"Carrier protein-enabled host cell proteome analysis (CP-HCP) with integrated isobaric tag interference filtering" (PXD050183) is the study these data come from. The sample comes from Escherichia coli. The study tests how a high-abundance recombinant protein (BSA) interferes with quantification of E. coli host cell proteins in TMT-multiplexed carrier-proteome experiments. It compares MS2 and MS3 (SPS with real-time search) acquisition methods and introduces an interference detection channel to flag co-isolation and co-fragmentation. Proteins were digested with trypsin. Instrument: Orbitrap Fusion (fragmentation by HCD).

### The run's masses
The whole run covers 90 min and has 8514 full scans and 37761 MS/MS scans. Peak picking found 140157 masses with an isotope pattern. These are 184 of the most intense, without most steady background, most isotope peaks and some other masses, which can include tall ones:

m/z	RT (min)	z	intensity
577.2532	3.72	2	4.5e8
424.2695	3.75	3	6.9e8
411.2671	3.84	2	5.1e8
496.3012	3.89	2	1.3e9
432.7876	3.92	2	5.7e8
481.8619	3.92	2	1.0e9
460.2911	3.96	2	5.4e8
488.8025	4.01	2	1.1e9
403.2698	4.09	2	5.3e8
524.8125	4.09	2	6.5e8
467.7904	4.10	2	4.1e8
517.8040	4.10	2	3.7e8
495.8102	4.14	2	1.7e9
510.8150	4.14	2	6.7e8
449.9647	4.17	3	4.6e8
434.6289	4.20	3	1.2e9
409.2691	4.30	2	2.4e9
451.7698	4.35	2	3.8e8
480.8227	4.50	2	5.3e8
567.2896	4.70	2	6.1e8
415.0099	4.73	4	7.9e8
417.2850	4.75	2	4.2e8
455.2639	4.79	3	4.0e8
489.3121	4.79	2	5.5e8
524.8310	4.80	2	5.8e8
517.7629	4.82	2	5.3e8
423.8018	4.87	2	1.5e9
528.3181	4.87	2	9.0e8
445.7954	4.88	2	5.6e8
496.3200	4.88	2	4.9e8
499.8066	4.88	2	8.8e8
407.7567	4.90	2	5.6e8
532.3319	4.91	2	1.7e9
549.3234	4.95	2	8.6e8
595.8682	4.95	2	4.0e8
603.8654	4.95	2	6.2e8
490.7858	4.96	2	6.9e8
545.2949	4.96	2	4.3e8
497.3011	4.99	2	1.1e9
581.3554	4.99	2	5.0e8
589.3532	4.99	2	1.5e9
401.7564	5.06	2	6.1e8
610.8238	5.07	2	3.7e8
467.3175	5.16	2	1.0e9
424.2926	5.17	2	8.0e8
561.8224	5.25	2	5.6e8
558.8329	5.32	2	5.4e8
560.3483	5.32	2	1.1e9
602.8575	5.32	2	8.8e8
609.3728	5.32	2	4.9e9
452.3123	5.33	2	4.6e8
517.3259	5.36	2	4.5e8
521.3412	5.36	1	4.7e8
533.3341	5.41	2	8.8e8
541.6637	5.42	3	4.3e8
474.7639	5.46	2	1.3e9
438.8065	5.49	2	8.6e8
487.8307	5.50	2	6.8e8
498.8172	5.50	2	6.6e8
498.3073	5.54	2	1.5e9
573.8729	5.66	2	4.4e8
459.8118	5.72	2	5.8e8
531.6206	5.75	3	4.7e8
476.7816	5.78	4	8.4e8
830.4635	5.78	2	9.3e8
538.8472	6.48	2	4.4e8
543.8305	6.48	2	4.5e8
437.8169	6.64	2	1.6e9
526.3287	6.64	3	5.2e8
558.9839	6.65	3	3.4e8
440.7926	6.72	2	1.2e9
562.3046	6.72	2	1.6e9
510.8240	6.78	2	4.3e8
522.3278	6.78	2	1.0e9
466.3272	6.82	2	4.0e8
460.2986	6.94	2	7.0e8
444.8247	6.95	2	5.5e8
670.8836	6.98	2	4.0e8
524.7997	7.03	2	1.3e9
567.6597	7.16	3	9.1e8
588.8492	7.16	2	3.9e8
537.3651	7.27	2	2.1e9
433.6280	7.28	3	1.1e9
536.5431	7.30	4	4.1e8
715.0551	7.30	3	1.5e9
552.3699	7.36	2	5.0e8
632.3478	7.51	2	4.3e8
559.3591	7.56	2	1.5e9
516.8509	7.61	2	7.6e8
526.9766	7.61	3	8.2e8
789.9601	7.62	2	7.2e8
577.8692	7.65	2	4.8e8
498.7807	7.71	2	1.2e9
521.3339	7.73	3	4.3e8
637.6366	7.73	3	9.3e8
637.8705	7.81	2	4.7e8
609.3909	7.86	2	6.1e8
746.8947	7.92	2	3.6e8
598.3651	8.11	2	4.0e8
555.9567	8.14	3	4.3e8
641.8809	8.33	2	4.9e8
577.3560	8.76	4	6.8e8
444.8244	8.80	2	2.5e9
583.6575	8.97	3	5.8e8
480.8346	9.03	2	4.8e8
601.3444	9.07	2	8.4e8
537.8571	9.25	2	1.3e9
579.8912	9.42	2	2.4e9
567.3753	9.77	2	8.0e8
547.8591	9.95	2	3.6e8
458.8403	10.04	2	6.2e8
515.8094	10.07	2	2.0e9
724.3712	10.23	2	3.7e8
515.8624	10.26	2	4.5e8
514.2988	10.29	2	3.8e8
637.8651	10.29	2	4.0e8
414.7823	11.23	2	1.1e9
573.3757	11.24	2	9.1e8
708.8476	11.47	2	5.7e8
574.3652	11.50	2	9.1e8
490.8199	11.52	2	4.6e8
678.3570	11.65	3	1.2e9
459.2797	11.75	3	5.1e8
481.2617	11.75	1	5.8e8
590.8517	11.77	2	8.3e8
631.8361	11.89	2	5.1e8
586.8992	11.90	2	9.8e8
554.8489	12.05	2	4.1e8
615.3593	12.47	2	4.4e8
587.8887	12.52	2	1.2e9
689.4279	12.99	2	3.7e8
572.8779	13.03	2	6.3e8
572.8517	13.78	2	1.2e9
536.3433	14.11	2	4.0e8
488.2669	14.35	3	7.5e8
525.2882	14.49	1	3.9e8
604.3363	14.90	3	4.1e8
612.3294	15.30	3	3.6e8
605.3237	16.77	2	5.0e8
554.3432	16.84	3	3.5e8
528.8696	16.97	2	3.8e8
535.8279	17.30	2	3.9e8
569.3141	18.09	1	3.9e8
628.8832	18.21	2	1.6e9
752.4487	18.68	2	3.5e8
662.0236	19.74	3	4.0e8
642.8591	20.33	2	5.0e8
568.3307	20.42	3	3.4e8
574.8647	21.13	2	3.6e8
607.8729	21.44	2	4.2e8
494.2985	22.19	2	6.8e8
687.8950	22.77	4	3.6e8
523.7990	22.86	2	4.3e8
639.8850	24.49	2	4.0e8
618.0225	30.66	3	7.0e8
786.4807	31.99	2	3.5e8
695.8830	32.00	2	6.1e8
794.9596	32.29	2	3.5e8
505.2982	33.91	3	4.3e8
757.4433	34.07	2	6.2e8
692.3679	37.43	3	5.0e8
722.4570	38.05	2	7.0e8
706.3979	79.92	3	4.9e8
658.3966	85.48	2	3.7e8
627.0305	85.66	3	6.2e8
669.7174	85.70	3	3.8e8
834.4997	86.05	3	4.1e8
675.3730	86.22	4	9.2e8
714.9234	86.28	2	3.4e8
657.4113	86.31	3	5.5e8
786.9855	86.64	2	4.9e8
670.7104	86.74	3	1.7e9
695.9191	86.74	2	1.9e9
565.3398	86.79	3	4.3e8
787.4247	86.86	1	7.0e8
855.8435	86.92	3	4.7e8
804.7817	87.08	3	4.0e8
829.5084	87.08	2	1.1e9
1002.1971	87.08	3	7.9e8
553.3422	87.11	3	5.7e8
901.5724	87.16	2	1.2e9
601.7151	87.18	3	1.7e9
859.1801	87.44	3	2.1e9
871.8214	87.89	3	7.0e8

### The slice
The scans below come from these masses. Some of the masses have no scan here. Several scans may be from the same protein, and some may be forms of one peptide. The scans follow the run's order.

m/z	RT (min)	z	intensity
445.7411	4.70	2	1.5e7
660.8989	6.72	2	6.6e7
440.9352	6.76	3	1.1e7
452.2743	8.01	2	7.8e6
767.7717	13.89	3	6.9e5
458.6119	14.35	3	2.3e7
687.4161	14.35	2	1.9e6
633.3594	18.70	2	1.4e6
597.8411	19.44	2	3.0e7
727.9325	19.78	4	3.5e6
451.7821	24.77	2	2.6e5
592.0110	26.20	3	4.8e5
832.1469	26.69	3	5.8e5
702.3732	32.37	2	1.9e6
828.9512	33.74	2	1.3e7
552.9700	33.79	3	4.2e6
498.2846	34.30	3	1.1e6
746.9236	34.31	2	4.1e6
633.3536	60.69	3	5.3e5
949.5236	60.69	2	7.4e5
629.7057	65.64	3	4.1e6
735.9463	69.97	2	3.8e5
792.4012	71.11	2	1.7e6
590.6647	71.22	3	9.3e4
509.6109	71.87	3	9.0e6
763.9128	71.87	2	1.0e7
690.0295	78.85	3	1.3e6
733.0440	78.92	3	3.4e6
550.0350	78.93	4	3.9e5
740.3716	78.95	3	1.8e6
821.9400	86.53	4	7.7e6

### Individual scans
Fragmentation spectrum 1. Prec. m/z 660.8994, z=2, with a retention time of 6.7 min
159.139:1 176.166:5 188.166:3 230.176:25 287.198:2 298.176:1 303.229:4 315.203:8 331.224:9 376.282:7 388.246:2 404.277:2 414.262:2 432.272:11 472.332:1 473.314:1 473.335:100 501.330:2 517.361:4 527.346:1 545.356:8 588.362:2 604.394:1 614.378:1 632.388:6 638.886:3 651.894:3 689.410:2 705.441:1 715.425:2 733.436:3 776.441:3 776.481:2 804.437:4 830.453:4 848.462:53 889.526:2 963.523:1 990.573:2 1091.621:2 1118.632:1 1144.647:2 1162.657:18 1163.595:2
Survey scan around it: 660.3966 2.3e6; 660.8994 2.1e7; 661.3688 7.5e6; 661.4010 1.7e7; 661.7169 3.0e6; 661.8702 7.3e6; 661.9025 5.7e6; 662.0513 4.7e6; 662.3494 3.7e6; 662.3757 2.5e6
Proposed peptide: [TMT6plex]-TTLSTDPK[TMT6plex]
Probability: 99%
Could also be: -
Protein: Phosphoenolpyruvate carboxykinase (ATP) (pckA, Q8X733)
Explained peaks: a1 at 303.229, b1 at 331.224, y1 at 376.282, a2 at 404.277, b2-H2O at 414.262, b2 at 432.272, y2 at 473.335, a3 at 517.361, b3-H2O at 527.346, b3 at 545.356, y3 at 588.362, a4 at 604.394, b4-H2O at 614.378, b4 at 632.388, prec-H2O++ at 651.894, y4 at 689.410, a5 at 705.441, b5-H2O at 715.425, b5 at 733.436, y5 at 776.441, b6-H2O at 830.453, b6 at 848.462, y6 at 889.526, y7 at 990.573

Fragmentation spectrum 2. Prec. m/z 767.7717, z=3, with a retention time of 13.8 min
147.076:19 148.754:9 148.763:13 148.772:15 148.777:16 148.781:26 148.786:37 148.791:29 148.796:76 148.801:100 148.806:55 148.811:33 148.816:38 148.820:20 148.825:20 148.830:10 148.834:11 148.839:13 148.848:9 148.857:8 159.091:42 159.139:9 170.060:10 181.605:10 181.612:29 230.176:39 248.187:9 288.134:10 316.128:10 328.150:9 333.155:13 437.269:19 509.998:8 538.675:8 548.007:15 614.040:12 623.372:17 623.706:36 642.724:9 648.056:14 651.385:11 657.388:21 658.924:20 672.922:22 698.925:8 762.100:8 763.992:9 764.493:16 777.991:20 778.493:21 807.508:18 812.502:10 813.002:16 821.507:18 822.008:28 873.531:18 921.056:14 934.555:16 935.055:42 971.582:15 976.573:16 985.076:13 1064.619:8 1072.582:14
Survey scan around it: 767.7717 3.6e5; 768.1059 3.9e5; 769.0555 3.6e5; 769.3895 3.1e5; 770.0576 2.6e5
Proposed peptide: [TMT6plex]-GK[TMT6plex]NDNK[TMT6plex]PLSPETWQ
Probability: 99%
Could also be: -
Protein: Phosphoenolpyruvate carboxykinase (ATP) (pckA, Q8X733)
Explained peaks: y1 at 147.076, W immonium at 159.091, y2-NH3 at 316.128, y2 at 333.155, b4++ at 437.269, b6++ at 672.922, prec-NH3+++ at 762.100, b8++ at 777.991, b8++ isotope at 778.493, b9-H2O++ at 812.502, b9-NH3++ at 813.002, b9++ at 821.507, b9++ isotope at 822.008, b4 at 873.531, b11++ at 934.555, b12-NH3++ at 976.573, b12++ at 985.076

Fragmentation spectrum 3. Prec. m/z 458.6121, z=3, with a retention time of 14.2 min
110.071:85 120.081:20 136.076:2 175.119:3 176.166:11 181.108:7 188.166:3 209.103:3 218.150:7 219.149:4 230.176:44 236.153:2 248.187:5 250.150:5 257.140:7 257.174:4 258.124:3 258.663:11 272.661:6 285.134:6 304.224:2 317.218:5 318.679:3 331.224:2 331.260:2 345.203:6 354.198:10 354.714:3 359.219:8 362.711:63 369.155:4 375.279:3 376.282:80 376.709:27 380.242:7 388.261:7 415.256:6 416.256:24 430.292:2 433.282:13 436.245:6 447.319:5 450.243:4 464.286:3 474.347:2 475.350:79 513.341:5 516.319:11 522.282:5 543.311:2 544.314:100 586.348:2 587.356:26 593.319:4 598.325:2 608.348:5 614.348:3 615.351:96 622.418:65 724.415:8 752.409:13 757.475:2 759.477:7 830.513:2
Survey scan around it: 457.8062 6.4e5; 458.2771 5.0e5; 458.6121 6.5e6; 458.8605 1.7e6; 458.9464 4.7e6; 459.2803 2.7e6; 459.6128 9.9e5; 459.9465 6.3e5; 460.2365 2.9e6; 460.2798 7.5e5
Proposed peptide: [TMT6plex]-WQAHFVK[TMT6plex]
Probability: 99%
Could also be: -
Protein: Phosphoenolpyruvate carboxykinase (ATP) (pckA, Q8X733)
Explained peaks: H immonium at 110.071, F immonium at 120.081, int AH-CO at 181.108, int AH at 209.103, int HF-CO at 257.140, int HF at 285.134, y1 at 376.282, b4++ at 376.709, y4++ at 380.242, a1 at 388.261, b1 at 416.256, b5++ at 450.243, y2 at 475.350, a2 at 516.319, b2 at 544.314, a3 at 587.356, b3-NH3 at 598.325, b3 at 615.351, y3 at 622.418, a4 at 724.415, b4 at 752.409, y4 at 759.477, y5 at 830.513

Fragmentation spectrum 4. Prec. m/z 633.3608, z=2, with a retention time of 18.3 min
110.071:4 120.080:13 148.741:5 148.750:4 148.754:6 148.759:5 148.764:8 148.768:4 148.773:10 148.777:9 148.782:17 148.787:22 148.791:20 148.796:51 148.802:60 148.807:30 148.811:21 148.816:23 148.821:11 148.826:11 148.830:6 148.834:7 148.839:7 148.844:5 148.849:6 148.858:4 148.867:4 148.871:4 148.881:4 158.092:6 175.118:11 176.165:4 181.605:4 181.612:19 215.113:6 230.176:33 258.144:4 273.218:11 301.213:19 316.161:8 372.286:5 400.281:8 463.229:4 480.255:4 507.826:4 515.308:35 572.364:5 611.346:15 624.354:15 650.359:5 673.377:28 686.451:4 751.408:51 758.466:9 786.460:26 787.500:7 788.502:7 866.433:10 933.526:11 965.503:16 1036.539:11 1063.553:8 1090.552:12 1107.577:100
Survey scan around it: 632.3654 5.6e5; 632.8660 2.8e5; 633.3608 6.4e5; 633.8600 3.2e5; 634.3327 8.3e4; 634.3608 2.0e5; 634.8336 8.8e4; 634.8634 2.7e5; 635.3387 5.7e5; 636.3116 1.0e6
Proposed peptide: [TMT6plex]-AVDTGIFTGR
Probability: 99%
Could also be: -
Protein: Phosphoenolpyruvate carboxykinase (ATP) (pckA, Q8X733)
Explained peaks: F immonium at 120.080, y1-NH3 at 158.092, y1 at 175.118, y2-NH3 at 215.113, a1 at 273.218, b1 at 301.213, y3-NH3 at 316.161, a2 at 372.286, b2 at 400.281, y4-NH3 at 463.229, y4 at 480.255, b3 at 515.308, prec-H2O++ at 624.354, y6 at 650.359, b5 at 673.377, y7 at 751.408, a6 at 758.466, b6 at 786.460, y8 at 866.433, b7 at 933.526, y9 at 965.503

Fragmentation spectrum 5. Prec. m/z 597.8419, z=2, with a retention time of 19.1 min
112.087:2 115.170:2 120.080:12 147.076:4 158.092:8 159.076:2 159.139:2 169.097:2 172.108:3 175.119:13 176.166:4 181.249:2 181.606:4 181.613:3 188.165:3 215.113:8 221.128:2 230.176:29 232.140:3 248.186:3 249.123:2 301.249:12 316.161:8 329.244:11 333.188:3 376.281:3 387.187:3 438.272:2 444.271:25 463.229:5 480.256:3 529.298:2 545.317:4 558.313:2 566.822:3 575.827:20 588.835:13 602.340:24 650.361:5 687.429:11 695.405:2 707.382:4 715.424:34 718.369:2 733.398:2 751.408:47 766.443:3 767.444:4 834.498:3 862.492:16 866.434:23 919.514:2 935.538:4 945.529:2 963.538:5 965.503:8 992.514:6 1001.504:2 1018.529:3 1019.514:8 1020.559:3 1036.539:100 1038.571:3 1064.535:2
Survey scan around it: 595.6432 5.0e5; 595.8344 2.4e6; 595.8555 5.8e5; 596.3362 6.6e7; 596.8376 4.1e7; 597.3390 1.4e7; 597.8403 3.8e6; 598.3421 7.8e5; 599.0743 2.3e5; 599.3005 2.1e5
Against scan 4, the neutral mass is about 71.04 Da lighter. The peaks in common include scan 4's y1, y4, y6, y7 and y8. Shifted by that mass: that scan's b2 to 329.244 (b1 here), b3 to 444.271 (b2 here), b5 to 602.340 (b4 here), b6 to 715.424 (b5 here), b7 to 862.492 (b6 here).
Proposed peptide: [TMT6plex]-VDTGIFTGR
Probability: 99%
Could also be: -
Protein: Phosphoenolpyruvate carboxykinase (ATP) (pckA, Q8X733)
Explained peaks: R-NH3 immonium at 112.087, F immonium at 120.080, y1-NH3 at 158.092, int TG at 159.076, y1 at 175.119, y2-NH3 at 215.113, int FT-CO at 221.128, y2 at 232.140, int FT at 249.123, a1 at 301.249, y3-NH3 at 316.161, b1 at 329.244, y3 at 333.188, int DTGI at 387.187, b2 at 444.271, y4-NH3 at 463.229, y4 at 480.256, b3 at 545.317, prec-H2O++ at 588.835, b4 at 602.340, y6 at 650.361, a5 at 687.429, b5 at 715.424, y7-H2O at 733.398, y7 at 751.408, a6 at 834.498, b6 at 862.492, y8 at 866.434, a7 at 935.538, b7-H2O at 945.529, b7 at 963.538, b8 at 1020.559

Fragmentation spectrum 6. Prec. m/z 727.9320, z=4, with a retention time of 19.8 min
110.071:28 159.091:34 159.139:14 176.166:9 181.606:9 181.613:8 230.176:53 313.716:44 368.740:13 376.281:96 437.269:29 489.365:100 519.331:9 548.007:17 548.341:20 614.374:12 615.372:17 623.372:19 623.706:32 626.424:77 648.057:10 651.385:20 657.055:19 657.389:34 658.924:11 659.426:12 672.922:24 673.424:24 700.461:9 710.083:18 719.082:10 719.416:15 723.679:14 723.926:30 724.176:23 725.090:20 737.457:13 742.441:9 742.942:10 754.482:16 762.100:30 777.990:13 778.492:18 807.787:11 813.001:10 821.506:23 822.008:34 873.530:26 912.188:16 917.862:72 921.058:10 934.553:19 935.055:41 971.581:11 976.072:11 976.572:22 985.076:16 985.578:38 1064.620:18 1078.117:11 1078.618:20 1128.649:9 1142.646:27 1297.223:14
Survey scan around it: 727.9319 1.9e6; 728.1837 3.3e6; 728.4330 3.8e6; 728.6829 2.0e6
Relative to scan 2, the neutral mass is about 607.41 Da heavier. Recurring here: scan 2's b4, b4++, b6++, b8++, b9++, b11++ and b12++. Shifted by that mass: scan 2's y1 to 754.482 (y4 here).
Proposed peptide: [TMT6plex]-GK[TMT6plex]NDNK[TMT6plex]PLSPETWQHLK[TMT6plex]
Probability: 99%
Could also be: -
Protein: Phosphoenolpyruvate carboxykinase (ATP) (pckA, Q8X733)
Explained peaks: H immonium at 110.071, W immonium at 159.091, y3++ at 313.716, y1 at 376.281, b4++ at 437.269, y2 at 489.365, b9+++ at 548.007, b9+++ isotope at 548.341, b11+++ at 623.372, b11+++ isotope at 623.706, y3 at 626.424, b12+++ at 657.055, b12+++ isotope at 657.389, b6++ at 672.922, b6++ isotope at 673.424, b13+++ at 719.082, b13+++ isotope at 719.416, prec-NH3++++ at 723.679, prec-NH3++++ isotope at 723.926, prec-NH3++++ 2nd isotope at 724.176, y4-NH3 at 737.457, y4 at 754.482, b8++ at 777.990, b8++ isotope at 778.492, b9-NH3++ at 813.001, b9++ at 821.506, b9++ isotope at 822.008, b4 at 873.530, b11++ at 934.553, b11++ isotope at 935.055, b12-H2O++ at 976.072, b12-NH3++ at 976.572, b12++ at 985.076, b13++ at 1078.117, b13++ isotope at 1078.618

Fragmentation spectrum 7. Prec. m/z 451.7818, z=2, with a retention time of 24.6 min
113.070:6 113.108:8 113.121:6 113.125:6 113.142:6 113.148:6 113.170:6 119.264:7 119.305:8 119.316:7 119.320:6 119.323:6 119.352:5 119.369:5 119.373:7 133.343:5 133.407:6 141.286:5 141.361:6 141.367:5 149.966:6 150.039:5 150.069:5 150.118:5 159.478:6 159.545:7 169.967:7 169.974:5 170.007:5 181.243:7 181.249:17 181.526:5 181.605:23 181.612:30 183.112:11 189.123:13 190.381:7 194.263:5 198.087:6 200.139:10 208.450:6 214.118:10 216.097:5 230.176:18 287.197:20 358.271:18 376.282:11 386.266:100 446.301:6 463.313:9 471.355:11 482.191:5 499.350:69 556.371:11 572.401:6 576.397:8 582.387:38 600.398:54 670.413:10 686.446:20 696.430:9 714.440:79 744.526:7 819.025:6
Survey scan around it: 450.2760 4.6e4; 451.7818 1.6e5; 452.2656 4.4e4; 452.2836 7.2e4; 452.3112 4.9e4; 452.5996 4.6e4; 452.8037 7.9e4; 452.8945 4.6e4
Proposed peptide: [TMT6plex]-GVLTNLG
Probability: 90%
Could also be: -
Protein: Phosphoenolpyruvate carboxykinase (ATP) (pckA, Q8X733)
Explained peaks: y2 at 189.123, b1 at 287.197, a2 at 358.271, b2 at 386.266, a3 at 471.355, b3 at 499.350, a4 at 572.401, b4-H2O at 582.387, b4 at 600.398, a5 at 686.446, b5-H2O at 696.430, b5 at 714.440

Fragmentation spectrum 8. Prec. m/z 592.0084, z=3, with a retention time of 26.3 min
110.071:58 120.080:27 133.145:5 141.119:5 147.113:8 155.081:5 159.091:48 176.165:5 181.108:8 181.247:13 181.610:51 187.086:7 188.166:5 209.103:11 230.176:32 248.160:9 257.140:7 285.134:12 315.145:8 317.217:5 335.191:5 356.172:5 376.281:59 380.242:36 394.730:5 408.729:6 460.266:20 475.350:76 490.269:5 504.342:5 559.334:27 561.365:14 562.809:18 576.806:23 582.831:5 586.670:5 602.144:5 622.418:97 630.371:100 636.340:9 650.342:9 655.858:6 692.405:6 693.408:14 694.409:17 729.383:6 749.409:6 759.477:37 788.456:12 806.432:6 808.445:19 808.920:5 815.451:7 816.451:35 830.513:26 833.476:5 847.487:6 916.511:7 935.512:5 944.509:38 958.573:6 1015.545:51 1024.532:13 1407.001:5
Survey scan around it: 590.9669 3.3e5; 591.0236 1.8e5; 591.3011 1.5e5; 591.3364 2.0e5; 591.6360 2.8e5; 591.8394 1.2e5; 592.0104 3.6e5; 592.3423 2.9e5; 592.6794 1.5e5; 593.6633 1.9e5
Against scan 3, the neutral mass is about 400.19 Da heavier. Shared peaks include scan 3's y1, y2, y3, y4, y4++ and y5. Moved by the same mass, divided by the ion's charge: scan 3's b1 to 816.451 (b5 here), b2 to 944.509 (b6 here), b3 to 1015.545 (b7 here), b4++ to 576.806 (b8++ here), b5++ to 650.342 (b9++ here).
Proposed peptide: [TMT6plex]-TEVAWQAHFVK[TMT6plex]
Probability: 99%
Could also be: -
Protein: Phosphoenolpyruvate carboxykinase (ATP) (pckA, Q8X733)
Explained peaks: H immonium at 110.071, F immonium at 120.080, W immonium at 159.091, int AH-CO at 181.108, int AH at 209.103, int HF-CO at 257.140, int HF at 285.134, int WQ at 315.145, int AHF at 356.172, y1 at 376.281, y4++ at 380.242, b2 at 460.266, y2 at 475.350, b3 at 559.334, b8++ at 576.806, y3 at 622.418, b4 at 630.371, b9++ at 650.342, y4 at 759.477, a5 at 788.456, b5 at 816.451, y5 at 830.513, a6 at 916.511, b6 at 944.509, y6 at 958.573, b7 at 1015.545

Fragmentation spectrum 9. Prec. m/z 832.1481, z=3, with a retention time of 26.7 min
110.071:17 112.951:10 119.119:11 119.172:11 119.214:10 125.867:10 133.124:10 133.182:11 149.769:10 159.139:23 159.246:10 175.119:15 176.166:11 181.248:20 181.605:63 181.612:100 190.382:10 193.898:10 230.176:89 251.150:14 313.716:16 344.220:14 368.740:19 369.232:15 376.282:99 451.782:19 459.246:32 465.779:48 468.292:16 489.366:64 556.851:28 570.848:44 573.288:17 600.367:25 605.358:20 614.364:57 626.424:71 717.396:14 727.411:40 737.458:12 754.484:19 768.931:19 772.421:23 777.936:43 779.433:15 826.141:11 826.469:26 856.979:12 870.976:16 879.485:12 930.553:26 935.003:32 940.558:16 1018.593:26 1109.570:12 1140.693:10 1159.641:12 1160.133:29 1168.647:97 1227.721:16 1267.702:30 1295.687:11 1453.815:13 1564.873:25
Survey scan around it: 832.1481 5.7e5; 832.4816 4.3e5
Compared with scan 6, this peptide measures about 414.28 Da lighter. The peaks in common include that scan's y1, y2, y3, y3++ and y4. Moved by the same mass, divided by the ion's charge: scan 6's b4 to 459.246 (b2 here), b6++ to 465.779 (b4++ here), b8++ to 570.848 (b6++ here), b9++ to 614.364 (b7++ here), b11++ to 727.411 (b9++ here).
Proposed peptide: [TMT6plex]-NDNK[TMT6plex]PLSPETWQHLK[TMT6plex]
Probability: 99%
Could also be: -
Protein: Phosphoenolpyruvate carboxykinase (ATP) (pckA, Q8X733)
Explained peaks: H immonium at 110.071, y3++ at 313.716, b1 at 344.220, y4-NH3++ at 369.232, y1 at 376.282, b2 at 459.246, b4++ at 465.779, y2 at 489.366, b6++ at 570.848, b3 at 573.288, b7-H2O++ at 605.358, b7++ at 614.364, y3 at 626.424, b9++ at 727.411, y4-NH3 at 737.458, y4 at 754.484, b10-H2O++ at 768.931, b10++ at 777.936, prec-H2O+++ at 826.141, prec-NH3+++ at 826.469, b11++ at 870.976, b4 at 930.553, b12++ at 935.003, y5 at 940.558, y13++ at 1018.593, b6 at 1140.693, b7 at 1227.721, y8 at 1267.702, b9 at 1453.815, y11 at 1564.873

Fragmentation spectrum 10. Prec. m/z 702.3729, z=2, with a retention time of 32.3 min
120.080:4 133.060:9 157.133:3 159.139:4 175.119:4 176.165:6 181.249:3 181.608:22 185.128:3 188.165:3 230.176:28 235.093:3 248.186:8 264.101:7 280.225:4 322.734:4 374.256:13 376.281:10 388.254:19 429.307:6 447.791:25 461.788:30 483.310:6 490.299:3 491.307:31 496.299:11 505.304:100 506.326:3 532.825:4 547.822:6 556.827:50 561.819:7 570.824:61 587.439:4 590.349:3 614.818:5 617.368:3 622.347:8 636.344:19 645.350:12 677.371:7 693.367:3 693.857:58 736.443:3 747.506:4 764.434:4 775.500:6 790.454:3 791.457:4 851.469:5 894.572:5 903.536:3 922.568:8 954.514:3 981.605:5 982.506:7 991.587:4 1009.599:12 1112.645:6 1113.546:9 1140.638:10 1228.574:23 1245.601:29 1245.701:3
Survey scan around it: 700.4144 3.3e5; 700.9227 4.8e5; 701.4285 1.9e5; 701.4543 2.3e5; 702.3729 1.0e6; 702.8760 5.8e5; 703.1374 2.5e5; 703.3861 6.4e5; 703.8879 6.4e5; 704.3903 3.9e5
Proposed peptide: [TMT6plex]-K[TMT6plex]GMFSMMN
Probability: 98%
Could also be: -
Protein: Phosphoenolpyruvate carboxykinase (ATP) (pckA, Q8X733)
Explained peaks: F immonium at 120.080, y1 at 133.060, y2 at 264.101, b4++ at 461.788, b5-H2O++ at 496.299, b5++ at 505.304, b6-H2O++ at 561.819, b6++ at 570.824, b1 at 587.439, b7++ at 636.344, prec-H2O++ at 693.367, prec-NH3++ at 693.857, a3 at 747.506, b3 at 775.500, a4 at 894.572, b4 at 922.568, a5 at 981.605, b5-H2O at 991.587, b5 at 1009.599, a6 at 1112.645, b6 at 1140.638

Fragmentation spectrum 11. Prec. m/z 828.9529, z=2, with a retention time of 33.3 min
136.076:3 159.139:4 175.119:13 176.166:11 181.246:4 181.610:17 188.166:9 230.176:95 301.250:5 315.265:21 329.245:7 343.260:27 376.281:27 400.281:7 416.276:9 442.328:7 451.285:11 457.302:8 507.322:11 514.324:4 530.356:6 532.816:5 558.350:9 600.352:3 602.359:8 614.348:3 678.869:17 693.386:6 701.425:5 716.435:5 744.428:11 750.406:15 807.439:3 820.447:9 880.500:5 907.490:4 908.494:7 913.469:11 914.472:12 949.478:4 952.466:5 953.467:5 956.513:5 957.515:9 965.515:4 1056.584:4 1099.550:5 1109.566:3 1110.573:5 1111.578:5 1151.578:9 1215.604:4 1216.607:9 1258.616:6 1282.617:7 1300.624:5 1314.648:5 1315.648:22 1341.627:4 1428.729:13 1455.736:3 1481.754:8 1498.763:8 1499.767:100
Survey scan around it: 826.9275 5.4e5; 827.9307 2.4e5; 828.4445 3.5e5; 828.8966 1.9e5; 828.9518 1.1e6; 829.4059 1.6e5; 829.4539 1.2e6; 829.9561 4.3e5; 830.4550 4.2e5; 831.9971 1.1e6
Proposed peptide: [TMT6plex]-IGGTWYGGEMK[TMT6plex]
Probability: 99%
Could also be: -
Protein: Phosphoenolpyruvate carboxykinase (ATP) (pckA, Q8X733)
Explained peaks: Y immonium at 136.076, a1 at 315.265, b1 at 343.260, y1 at 376.281, b2 at 400.281, b3 at 457.302, y2 at 507.322, a4 at 530.356, b4 at 558.350, y4 at 693.386, a5 at 716.435, b5 at 744.428, y5 at 750.406, prec-NH3++ at 820.447, b6 at 907.490, y6 at 913.469, y6 isotope at 914.472, y7 at 1099.550, y10 at 1314.648

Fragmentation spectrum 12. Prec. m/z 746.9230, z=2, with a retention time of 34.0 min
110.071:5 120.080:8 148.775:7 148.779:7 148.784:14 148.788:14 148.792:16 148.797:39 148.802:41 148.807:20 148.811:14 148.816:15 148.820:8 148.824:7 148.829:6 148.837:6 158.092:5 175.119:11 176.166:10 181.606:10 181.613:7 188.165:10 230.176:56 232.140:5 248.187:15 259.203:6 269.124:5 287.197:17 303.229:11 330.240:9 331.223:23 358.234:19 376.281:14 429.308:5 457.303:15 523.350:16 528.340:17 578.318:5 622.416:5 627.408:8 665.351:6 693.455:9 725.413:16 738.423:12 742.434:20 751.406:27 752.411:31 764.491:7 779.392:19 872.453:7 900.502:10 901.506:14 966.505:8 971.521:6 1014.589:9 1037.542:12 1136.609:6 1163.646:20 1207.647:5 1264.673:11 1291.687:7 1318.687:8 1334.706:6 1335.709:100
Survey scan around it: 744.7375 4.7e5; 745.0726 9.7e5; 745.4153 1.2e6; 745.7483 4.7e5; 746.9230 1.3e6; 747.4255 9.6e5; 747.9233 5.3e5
Against scan 4, this peptide measures about 227.12 Da heavier. Shared peaks include that scan's y1 and y7. Shifted by that mass: scan 4's b1 to 528.340 (b4 here), b2 to 627.408 (b5 here), b3 to 742.434 (b6 here), b5 to 900.502 (b8 here).
Proposed peptide: [TMT6plex]-GAVAVDTGIFTGR
Probability: 99%
Could also be: -
Protein: Phosphoenolpyruvate carboxykinase (ATP) (pckA, Q8X733)
Explained peaks: F immonium at 120.080, y1-NH3 at 158.092, y1 at 175.119, y2 at 232.140, a1 at 259.203, b1 at 287.197, a2 at 330.240, b2 at 358.234, a3 at 429.308, b3 at 457.303, b4 at 528.340, b5 at 627.408, prec-NH3++ at 738.423, b6 at 742.434, y7 at 751.406, b8 at 900.502

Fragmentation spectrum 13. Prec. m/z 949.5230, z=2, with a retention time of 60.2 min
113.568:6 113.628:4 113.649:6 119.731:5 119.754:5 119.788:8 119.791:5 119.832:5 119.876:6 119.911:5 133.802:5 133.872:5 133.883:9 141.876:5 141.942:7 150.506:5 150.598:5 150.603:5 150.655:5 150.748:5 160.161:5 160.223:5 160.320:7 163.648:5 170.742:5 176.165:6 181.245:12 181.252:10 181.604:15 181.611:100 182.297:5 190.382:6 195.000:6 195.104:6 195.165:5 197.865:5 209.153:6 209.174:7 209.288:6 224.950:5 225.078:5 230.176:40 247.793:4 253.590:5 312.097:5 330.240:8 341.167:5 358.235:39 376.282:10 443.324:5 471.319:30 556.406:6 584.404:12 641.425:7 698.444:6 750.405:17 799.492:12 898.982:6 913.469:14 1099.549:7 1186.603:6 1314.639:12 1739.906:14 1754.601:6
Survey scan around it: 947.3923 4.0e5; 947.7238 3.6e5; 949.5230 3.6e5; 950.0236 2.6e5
Compared with scan 11, the neutral mass is about 241.14 Da heavier. Recurring here: that scan's y1, y5, y6, y7 and y10. Shifted by that mass: that scan's b1 to 584.404 (b3 here), b2 to 641.425 (b4 here), b3 to 698.444 (b5 here), b4 to 799.492 (b6 here).
Proposed peptide: [TMT6plex]-QLIGGTWYGGEMK[TMT6plex]
Probability: 99%
Could also be: -
Protein: Phosphoenolpyruvate carboxykinase (ATP) (pckA, Q8X733)
Explained peaks: a1 at 330.240, b1 at 358.235, y1 at 376.282, a2 at 443.324, b2 at 471.319, a3 at 556.406, b3 at 584.404, b4 at 641.425, b5 at 698.444, y5 at 750.405, b6 at 799.492, y6 at 913.469, y7 at 1099.549, y10 at 1314.639

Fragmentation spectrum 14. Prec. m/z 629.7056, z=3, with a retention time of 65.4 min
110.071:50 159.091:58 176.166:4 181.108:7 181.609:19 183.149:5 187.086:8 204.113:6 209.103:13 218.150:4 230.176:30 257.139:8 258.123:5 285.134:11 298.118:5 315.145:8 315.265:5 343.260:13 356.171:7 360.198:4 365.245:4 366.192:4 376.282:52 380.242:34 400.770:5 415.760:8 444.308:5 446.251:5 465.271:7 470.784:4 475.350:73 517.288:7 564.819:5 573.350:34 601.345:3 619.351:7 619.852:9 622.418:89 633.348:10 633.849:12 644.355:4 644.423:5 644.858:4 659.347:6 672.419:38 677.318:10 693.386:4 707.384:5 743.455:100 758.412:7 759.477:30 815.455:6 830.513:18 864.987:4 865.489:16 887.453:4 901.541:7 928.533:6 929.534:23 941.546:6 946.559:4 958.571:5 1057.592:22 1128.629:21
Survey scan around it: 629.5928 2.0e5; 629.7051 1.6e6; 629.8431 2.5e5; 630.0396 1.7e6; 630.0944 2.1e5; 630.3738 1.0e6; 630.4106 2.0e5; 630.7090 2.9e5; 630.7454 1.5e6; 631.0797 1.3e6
Compared with scan 8, this peptide measures about 113.09 Da heavier. Shared peaks include scan 8's y1, y2, y3, y4, y4++, y5 and y6. Shifted by that mass: that scan's b2 to 573.350 (b3 here), b3 to 672.419 (b4 here), b4 to 743.455 (b5 here), b5 to 929.534 (b6 here), b6 to 1057.592 (b7 here).
Proposed peptide: [TMT6plex]-ITEVAWQAHFVK[TMT6plex]
Probability: 99%
Could also be: -
Protein: Phosphoenolpyruvate carboxykinase (ATP) (pckA, Q8X733)
Explained peaks: H immonium at 110.071, W immonium at 159.091, int AH-CO at 181.108, int AH at 209.103, int HF-CO at 257.139, int AW at 258.123, int HF at 285.134, int WQ at 315.145, a1 at 315.265, b1 at 343.260, int AHF at 356.171, y1 at 376.282, y4++ at 380.242, y5++ at 415.760, b2 at 444.308, y2 at 475.350, b3 at 573.350, y3 at 622.418, b9++ at 633.348, b9++ isotope at 633.849, a4 at 644.423, b4 at 672.419, b5 at 743.455, y4 at 759.477, y5 at 830.513, a6 at 901.541, b6 at 929.534, y6-NH3 at 941.546, y6 at 958.571, b7 at 1057.592, b8 at 1128.629

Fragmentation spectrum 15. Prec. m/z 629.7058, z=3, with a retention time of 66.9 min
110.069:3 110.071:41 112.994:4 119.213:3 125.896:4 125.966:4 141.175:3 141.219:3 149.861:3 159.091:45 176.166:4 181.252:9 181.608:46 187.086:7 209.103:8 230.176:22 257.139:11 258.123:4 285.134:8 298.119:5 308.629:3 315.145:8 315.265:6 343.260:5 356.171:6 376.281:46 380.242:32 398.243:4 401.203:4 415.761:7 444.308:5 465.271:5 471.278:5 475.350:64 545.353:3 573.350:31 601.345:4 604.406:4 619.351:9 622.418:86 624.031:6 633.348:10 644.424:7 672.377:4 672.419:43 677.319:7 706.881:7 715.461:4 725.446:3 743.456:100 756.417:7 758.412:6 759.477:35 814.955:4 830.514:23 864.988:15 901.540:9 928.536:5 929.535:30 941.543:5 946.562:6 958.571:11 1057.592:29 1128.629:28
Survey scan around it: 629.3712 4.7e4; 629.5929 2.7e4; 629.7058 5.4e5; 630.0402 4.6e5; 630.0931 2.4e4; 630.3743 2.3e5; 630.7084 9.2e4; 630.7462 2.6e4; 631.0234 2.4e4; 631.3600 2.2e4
The same precursor as scan 14, but 2 min later. Recurring here: that scan's y1, y2, y3, y4, y4++, y5, y5++ and y6.
Proposed peptide: [TMT6plex]-ITEVAWQAHFVK[TMT6plex]
Probability: 99%
Could also be: -
Protein: Phosphoenolpyruvate carboxykinase (ATP) (pckA, Q8X733)
Explained peaks: H immonium at 110.071, W immonium at 159.091, int AH at 209.103, int HF-CO at 257.139, int AW at 258.123, int HF at 285.134, int WQ at 315.145, a1 at 315.265, b1 at 343.260, int AHF at 356.171, y1 at 376.281, y4++ at 380.242, int TEVA at 401.203, y5++ at 415.761, b2 at 444.308, y6-NH3++ at 471.278, y2 at 475.350, a3 at 545.353, b3 at 573.350, y3-H2O at 604.406, y3 at 622.418, prec-NH3+++ at 624.031, b9++ at 633.348, a4 at 644.424, b4 at 672.419, b10++ at 706.881, a5 at 715.461, b5-H2O at 725.446, b5 at 743.456, b11++ at 756.417, y4 at 759.477, y5 at 830.514, a6 at 901.540, b6 at 929.535, y6-NH3 at 941.543, y6 at 958.571, b7 at 1057.592, b8 at 1128.629

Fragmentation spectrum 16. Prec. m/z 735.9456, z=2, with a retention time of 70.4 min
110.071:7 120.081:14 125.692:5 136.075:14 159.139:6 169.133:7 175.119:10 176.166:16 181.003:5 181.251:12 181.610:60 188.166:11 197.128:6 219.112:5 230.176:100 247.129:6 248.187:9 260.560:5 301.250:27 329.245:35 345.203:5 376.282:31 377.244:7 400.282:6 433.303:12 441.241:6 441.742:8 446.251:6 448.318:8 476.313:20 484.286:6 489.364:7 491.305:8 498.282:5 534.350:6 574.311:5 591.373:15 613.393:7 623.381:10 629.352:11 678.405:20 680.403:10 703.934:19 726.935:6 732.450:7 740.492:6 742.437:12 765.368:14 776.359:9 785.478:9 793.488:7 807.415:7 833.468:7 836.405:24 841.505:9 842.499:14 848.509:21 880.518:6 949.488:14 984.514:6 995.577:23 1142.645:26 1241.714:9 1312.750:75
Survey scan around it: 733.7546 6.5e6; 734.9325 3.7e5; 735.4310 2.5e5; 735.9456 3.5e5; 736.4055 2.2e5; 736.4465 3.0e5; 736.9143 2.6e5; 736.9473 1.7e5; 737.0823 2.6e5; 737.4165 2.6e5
Proposed peptide: [TMT6plex]-VFFGLSGTGK[TMT6plex]
Probability: 99%
Could also be: -
Protein: Phosphoenolpyruvate carboxykinase (ATP) (pckA, Q8X733)
Explained peaks: F immonium at 120.081, a1 at 301.250, b1 at 329.245, y1 at 376.282, y2 at 433.303, a2 at 448.318, b2 at 476.313, y3 at 534.350, y4 at 591.373, b3 at 623.381, y5 at 678.405, b4 at 680.403, prec-H2O++ at 726.935, b5 at 793.488, y7 at 848.509, b6 at 880.518, y8 at 995.577, y9 at 1142.645

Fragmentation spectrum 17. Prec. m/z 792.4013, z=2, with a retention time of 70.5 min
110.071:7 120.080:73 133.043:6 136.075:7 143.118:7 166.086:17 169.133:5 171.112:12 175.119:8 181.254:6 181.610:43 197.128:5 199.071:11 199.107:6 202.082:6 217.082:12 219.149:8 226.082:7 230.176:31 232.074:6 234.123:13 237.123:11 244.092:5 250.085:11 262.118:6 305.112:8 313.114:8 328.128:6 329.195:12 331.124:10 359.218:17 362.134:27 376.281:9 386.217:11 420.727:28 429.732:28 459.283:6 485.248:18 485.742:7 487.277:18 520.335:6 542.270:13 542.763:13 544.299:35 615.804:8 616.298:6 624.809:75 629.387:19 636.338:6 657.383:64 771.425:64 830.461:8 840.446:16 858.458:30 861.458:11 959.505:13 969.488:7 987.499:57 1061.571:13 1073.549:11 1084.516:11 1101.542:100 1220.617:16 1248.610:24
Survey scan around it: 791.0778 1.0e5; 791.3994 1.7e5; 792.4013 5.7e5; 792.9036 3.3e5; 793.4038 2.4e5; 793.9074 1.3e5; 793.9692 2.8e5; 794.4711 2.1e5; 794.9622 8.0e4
Proposed peptide: [TMT6plex]-EQGLNSENFVAF
Probability: 99%
Could also be: -
Protein: Phosphoenolpyruvate carboxykinase (ATP) (pckA, Q8X733)
Explained peaks: F immonium at 120.080, int GL-CO at 143.118, y1 at 166.086, int GL at 171.112, int SE-H2O at 199.071, int NS at 202.082, int SE at 217.082, int EN-H2O at 226.082, int NF-CO at 234.123, y2 at 237.123, int EN at 244.092, int NF at 262.118, int NSE-H2O at 313.114, int NSE at 331.124, b1 at 359.218, a2 at 459.283, b2 at 487.277, b3 at 544.299, a4 at 629.387, b4 at 657.383, b5 at 771.425, a6 at 830.461, b6-H2O at 840.446, b6 at 858.458, a7 at 959.505, b7-H2O at 969.488, b7 at 987.499, a8 at 1073.549, b8-NH3 at 1084.516, b8 at 1101.542, a9 at 1220.617, b9 at 1248.610

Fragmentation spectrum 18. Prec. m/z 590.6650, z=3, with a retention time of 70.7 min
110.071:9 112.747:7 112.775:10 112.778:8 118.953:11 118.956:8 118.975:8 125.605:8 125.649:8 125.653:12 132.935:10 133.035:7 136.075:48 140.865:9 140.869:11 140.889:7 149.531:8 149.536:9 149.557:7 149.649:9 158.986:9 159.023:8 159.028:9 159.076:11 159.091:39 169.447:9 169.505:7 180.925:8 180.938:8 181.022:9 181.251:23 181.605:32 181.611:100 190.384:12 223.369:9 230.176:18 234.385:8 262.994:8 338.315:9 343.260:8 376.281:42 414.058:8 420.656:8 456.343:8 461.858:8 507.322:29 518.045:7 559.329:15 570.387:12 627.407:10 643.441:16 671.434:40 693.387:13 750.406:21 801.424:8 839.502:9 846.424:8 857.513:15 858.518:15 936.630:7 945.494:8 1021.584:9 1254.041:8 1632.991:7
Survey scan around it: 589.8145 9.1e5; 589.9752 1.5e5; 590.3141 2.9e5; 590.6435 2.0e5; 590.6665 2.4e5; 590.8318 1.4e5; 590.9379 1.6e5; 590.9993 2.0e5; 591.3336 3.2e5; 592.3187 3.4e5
Against scan 11, this peptide measures about 113.08 Da heavier. Recurring here: scan 11's b1, y1, y2, y4 and y5. Moved by the same mass: that scan's b3 to 570.387 (b4 here), b4 to 671.434 (b5 here), b5 to 857.513 (b6 here).
Proposed peptide: [TMT6plex]-LIGGTWYGGEMK[TMT6plex]
Probability: 99%
Could also be: -
Protein: Phosphoenolpyruvate carboxykinase (ATP) (pckA, Q8X733)
Explained peaks: Y immonium at 136.075, W immonium at 159.091, b1 at 343.260, y1 at 376.281, b2 at 456.343, y2 at 507.322, b4 at 570.387, a5 at 643.441, b5 at 671.434, y4 at 693.387, y5 at 750.406, b6-H2O at 839.502, b6 at 857.513, b6 isotope at 858.518

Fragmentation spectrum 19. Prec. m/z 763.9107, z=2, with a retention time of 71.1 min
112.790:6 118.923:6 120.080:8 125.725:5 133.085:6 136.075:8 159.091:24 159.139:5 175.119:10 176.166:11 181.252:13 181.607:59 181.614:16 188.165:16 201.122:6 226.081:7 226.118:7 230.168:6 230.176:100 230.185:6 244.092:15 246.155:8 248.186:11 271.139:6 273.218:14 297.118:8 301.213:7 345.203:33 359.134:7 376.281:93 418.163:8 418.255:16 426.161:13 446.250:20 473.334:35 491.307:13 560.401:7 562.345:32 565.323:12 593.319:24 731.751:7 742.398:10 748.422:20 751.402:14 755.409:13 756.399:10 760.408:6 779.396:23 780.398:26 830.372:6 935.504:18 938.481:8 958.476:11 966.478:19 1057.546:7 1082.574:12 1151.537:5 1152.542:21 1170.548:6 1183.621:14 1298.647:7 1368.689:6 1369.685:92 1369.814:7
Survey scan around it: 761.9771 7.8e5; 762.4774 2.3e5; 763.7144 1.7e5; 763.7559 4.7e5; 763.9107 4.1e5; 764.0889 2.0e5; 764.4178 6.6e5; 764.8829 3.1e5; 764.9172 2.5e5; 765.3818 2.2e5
Proposed peptide: [TMT6plex]-DTFWWADK[TMT6plex]
Probability: 99%
Could also be: -
Protein: Phosphoenolpyruvate carboxykinase (ATP) (pckA, Q8X733)
Explained peaks: F immonium at 120.080, W immonium at 159.091, b1 at 345.203, y1 at 376.281, a2 at 418.255, b2 at 446.250, y2 at 491.307, y3 at 562.345, a3 at 565.323, b3 at 593.319, y4 at 748.422, a4 at 751.402, prec-NH3++ at 755.409, b4 at 779.396, b7 at 1151.537

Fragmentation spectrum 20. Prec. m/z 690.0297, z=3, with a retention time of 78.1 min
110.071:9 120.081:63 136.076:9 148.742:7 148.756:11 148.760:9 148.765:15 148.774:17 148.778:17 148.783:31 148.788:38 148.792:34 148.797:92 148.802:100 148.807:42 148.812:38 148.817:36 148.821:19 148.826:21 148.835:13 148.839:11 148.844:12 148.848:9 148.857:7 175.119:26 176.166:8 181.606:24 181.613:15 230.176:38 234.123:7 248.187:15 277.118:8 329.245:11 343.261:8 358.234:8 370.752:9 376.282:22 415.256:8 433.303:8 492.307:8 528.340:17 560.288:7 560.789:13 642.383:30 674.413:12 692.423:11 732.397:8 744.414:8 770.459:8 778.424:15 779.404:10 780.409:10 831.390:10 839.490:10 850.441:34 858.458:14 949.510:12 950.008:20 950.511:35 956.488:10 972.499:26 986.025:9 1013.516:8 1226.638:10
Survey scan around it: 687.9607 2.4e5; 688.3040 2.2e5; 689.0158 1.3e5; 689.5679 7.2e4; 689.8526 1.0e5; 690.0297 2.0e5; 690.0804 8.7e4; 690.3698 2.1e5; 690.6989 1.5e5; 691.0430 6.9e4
Proposed peptide: [TMT6plex]-QGLNSENFVAFNLTER
Probability: 99%
Could also be: -
Protein: Phosphoenolpyruvate carboxykinase (ATP) (pckA, Q8X733)
Explained peaks: F immonium at 120.081, y1 at 175.119, b1 at 358.234, b2 at 415.256, b3 at 528.340, b4 at 642.383, y6 at 779.404, y7 at 850.441, b6 at 858.458, y8 at 949.510, b7 at 972.499

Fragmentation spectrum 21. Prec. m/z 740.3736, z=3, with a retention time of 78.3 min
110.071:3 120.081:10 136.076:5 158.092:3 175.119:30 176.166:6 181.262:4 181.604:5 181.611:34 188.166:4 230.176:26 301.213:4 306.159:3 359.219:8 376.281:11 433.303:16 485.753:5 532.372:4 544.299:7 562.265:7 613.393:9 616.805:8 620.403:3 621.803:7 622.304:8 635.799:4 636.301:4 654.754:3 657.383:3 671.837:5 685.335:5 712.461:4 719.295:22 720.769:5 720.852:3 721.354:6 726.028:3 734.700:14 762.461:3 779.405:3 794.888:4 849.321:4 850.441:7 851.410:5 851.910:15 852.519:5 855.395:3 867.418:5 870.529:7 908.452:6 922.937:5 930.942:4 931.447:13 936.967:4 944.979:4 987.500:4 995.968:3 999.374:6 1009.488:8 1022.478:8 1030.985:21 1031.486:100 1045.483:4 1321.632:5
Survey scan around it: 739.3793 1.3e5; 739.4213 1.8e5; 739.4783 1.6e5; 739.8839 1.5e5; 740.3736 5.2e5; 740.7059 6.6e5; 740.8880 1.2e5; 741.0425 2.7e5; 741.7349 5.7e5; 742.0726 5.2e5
Proposed peptide: [TMT6plex]-EQGLNSENFVAFNLTER plus a sodium ion in place of a proton (+21.982 Da), site not determined
Probability: 40%
Could also be: -
Protein: Phosphoenolpyruvate carboxykinase (ATP) (pckA, Q8X733), if the peptide is right
Explained peaks: F immonium at 120.081, y1-NH3 at 158.092, y1 at 175.119, b1 at 359.219, b3 at 544.299, b4 at 657.383, prec-NH3+++ at 734.700, y6 at 779.405, y7 at 850.441, y16++ at 930.942, b7 at 1009.488

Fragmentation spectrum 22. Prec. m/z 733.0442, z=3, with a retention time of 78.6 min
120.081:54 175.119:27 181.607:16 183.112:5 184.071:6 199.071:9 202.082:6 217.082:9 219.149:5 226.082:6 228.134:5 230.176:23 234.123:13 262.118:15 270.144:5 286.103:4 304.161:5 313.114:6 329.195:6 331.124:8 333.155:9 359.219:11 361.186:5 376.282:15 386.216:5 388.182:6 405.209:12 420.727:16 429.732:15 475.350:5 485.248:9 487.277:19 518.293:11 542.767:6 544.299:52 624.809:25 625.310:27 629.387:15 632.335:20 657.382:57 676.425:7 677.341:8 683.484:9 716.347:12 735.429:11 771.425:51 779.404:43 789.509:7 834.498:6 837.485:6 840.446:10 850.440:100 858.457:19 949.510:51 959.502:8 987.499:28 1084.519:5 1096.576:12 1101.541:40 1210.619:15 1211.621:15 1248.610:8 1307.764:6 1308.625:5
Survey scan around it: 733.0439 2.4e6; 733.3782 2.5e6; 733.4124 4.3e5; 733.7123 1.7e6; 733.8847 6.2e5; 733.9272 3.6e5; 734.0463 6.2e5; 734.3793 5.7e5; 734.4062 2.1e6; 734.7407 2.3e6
Relative to scan 20, the neutral mass is about 129.04 Da heavier. Recurring here: that scan's y1, y6, y7 and y8. Moved by the same mass: that scan's b1 to 487.277 (b2 here), b2 to 544.299 (b3 here), b3 to 657.382 (b4 here), b4 to 771.425 (b5 here), b6 to 987.499 (b7 here).
Proposed peptide: [TMT6plex]-EQGLNSENFVAFNLTER
Probability: 99%
Could also be: -
Protein: Phosphoenolpyruvate carboxykinase (ATP) (pckA, Q8X733)
Explained peaks: F immonium at 120.081, y1 at 175.119, int NS-H2O at 184.071, int SE-H2O at 199.071, int NS at 202.082, int SE at 217.082, int LN at 228.134, int NF-CO at 234.123, int NF at 262.118, y2 at 304.161, int NSE-H2O at 313.114, int NSE at 331.124, int AFN at 333.155, int NFV at 361.186, y3-NH3 at 388.182, y3 at 405.209, b2 at 487.277, y4 at 518.293, b3 at 544.299, y5 at 632.335, b4 at 657.382, b5 at 771.425, y6 at 779.404, b6-H2O at 840.446, y7 at 850.440, b6 at 858.457, y8 at 949.510, a7 at 959.502, b7 at 987.499, b8-NH3 at 1084.519, y9 at 1096.576, b8 at 1101.541, y10 at 1210.619, y10 isotope at 1211.621, b9 at 1248.610

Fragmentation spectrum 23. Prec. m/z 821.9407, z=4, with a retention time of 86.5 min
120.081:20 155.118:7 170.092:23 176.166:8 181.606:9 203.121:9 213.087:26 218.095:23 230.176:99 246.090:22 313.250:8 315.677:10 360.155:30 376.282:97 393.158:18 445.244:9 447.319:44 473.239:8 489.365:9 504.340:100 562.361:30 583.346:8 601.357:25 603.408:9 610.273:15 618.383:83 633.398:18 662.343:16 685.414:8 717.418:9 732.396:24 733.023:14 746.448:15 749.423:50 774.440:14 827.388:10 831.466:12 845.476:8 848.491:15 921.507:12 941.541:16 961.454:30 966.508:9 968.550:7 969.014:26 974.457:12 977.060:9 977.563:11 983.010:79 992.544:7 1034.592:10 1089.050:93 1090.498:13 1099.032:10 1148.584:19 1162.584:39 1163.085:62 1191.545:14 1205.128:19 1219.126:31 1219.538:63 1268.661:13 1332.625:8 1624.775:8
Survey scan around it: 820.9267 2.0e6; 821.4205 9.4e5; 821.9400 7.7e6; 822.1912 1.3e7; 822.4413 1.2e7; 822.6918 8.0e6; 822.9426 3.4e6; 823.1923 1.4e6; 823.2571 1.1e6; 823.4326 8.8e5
Proposed peptide: NMFIRPSDEELAGFK[TMT6plex]PDFIVMNGAK[TMT6plex]
Probability: 99%
Could also be: -
Protein: Phosphoenolpyruvate carboxykinase (ATP) (pckA, Q8X733)
Explained peaks: F immonium at 120.081, int PD at 213.087, a2 at 218.095, b2 at 246.090, int PDF at 360.155, y1 at 376.282, b3 at 393.158, y2 at 447.319, int PDFI at 473.239, y3 at 504.340, y4-NH3 at 601.357, b10++ at 610.273, y4 at 618.383, int AGFK[TMT6plex] at 633.398, b5 at 662.343, int FK[TMT6plex]PD at 717.418, y5-NH3 at 732.396, y5 at 749.423, y6-NH3 at 831.466, y6 at 848.491, y13++ at 941.541, b8 at 961.454, y14-NH3++ at 968.550, y14++ at 977.060, y14++ isotope at 977.563, b15++ at 983.010, b17++ at 1089.050, b9 at 1090.498, b18++ at 1162.584, b18++ isotope at 1163.085, a10 at 1191.545, b19++ at 1219.126, b10 at 1219.538, b20++ at 1268.661, b11 at 1332.625

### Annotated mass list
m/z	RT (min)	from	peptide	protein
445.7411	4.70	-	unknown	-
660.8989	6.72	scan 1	[TMT6plex]-TTLSTDPK[TMT6plex]	pckA
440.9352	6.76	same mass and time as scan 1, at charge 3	[TMT6plex]-TTLSTDPK[TMT6plex]	pckA
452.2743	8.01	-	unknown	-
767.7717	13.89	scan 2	[TMT6plex]-GK[TMT6plex]NDNK[TMT6plex]PLSPETWQ	pckA
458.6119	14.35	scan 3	[TMT6plex]-WQAHFVK[TMT6plex]	pckA
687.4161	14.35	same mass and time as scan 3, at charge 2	[TMT6plex]-WQAHFVK[TMT6plex]	pckA
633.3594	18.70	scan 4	[TMT6plex]-AVDTGIFTGR	pckA
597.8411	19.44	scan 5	[TMT6plex]-VDTGIFTGR	pckA
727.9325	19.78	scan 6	[TMT6plex]-GK[TMT6plex]NDNK[TMT6plex]PLSPETWQHLK[TMT6plex]	pckA
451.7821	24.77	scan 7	[TMT6plex]-GVLTNLG	pckA
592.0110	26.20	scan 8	[TMT6plex]-TEVAWQAHFVK[TMT6plex]	pckA
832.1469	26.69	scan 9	[TMT6plex]-NDNK[TMT6plex]PLSPETWQHLK[TMT6plex]	pckA
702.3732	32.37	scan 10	[TMT6plex]-K[TMT6plex]GMFSMMN	pckA
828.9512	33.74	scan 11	[TMT6plex]-IGGTWYGGEMK[TMT6plex]	pckA
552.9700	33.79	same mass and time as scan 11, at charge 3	[TMT6plex]-IGGTWYGGEMK[TMT6plex]	pckA
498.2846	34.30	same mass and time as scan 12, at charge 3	[TMT6plex]-GAVAVDTGIFTGR	pckA
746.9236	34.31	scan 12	[TMT6plex]-GAVAVDTGIFTGR	pckA
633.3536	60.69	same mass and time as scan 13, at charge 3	[TMT6plex]-QLIGGTWYGGEMK[TMT6plex]	pckA
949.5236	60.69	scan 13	[TMT6plex]-QLIGGTWYGGEMK[TMT6plex]	pckA
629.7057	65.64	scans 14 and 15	[TMT6plex]-ITEVAWQAHFVK[TMT6plex]	pckA
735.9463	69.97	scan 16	[TMT6plex]-VFFGLSGTGK[TMT6plex]	pckA
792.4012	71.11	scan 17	[TMT6plex]-EQGLNSENFVAF	pckA
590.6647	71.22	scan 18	[TMT6plex]-LIGGTWYGGEMK[TMT6plex]	pckA
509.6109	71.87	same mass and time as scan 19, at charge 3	[TMT6plex]-DTFWWADK[TMT6plex]	pckA
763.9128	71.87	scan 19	[TMT6plex]-DTFWWADK[TMT6plex]	pckA
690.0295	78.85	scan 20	[TMT6plex]-QGLNSENFVAFNLTER	pckA
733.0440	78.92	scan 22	[TMT6plex]-EQGLNSENFVAFNLTER	pckA
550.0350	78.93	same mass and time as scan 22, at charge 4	[TMT6plex]-EQGLNSENFVAFNLTER	pckA
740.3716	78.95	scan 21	[TMT6plex]-EQGLNSENFVAFNLTER + a sodium ion in place of a proton (+21.982 Da) (site open) (only a guess)	pckA, if the peptide is right
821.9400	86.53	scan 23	NMFIRPSDEELAGFK[TMT6plex]PDFIVMNGAK[TMT6plex]	pckA

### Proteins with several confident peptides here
- Scans 1, 2, 3, 4, 5, 6, 7, 8, 9, 10, 11, 12, 13, 14, 15, 16, 17, 18, 19, 20, 22 and 23: 21 peptides of Phosphoenolpyruvate carboxykinase (ATP) (pckA, Q8X733). These scans cover residues 47-65, 80-87, 90-106, 138-174, 182-198, 200-220 and 245-262 of its 540 residues. Scan 21 may belong here too.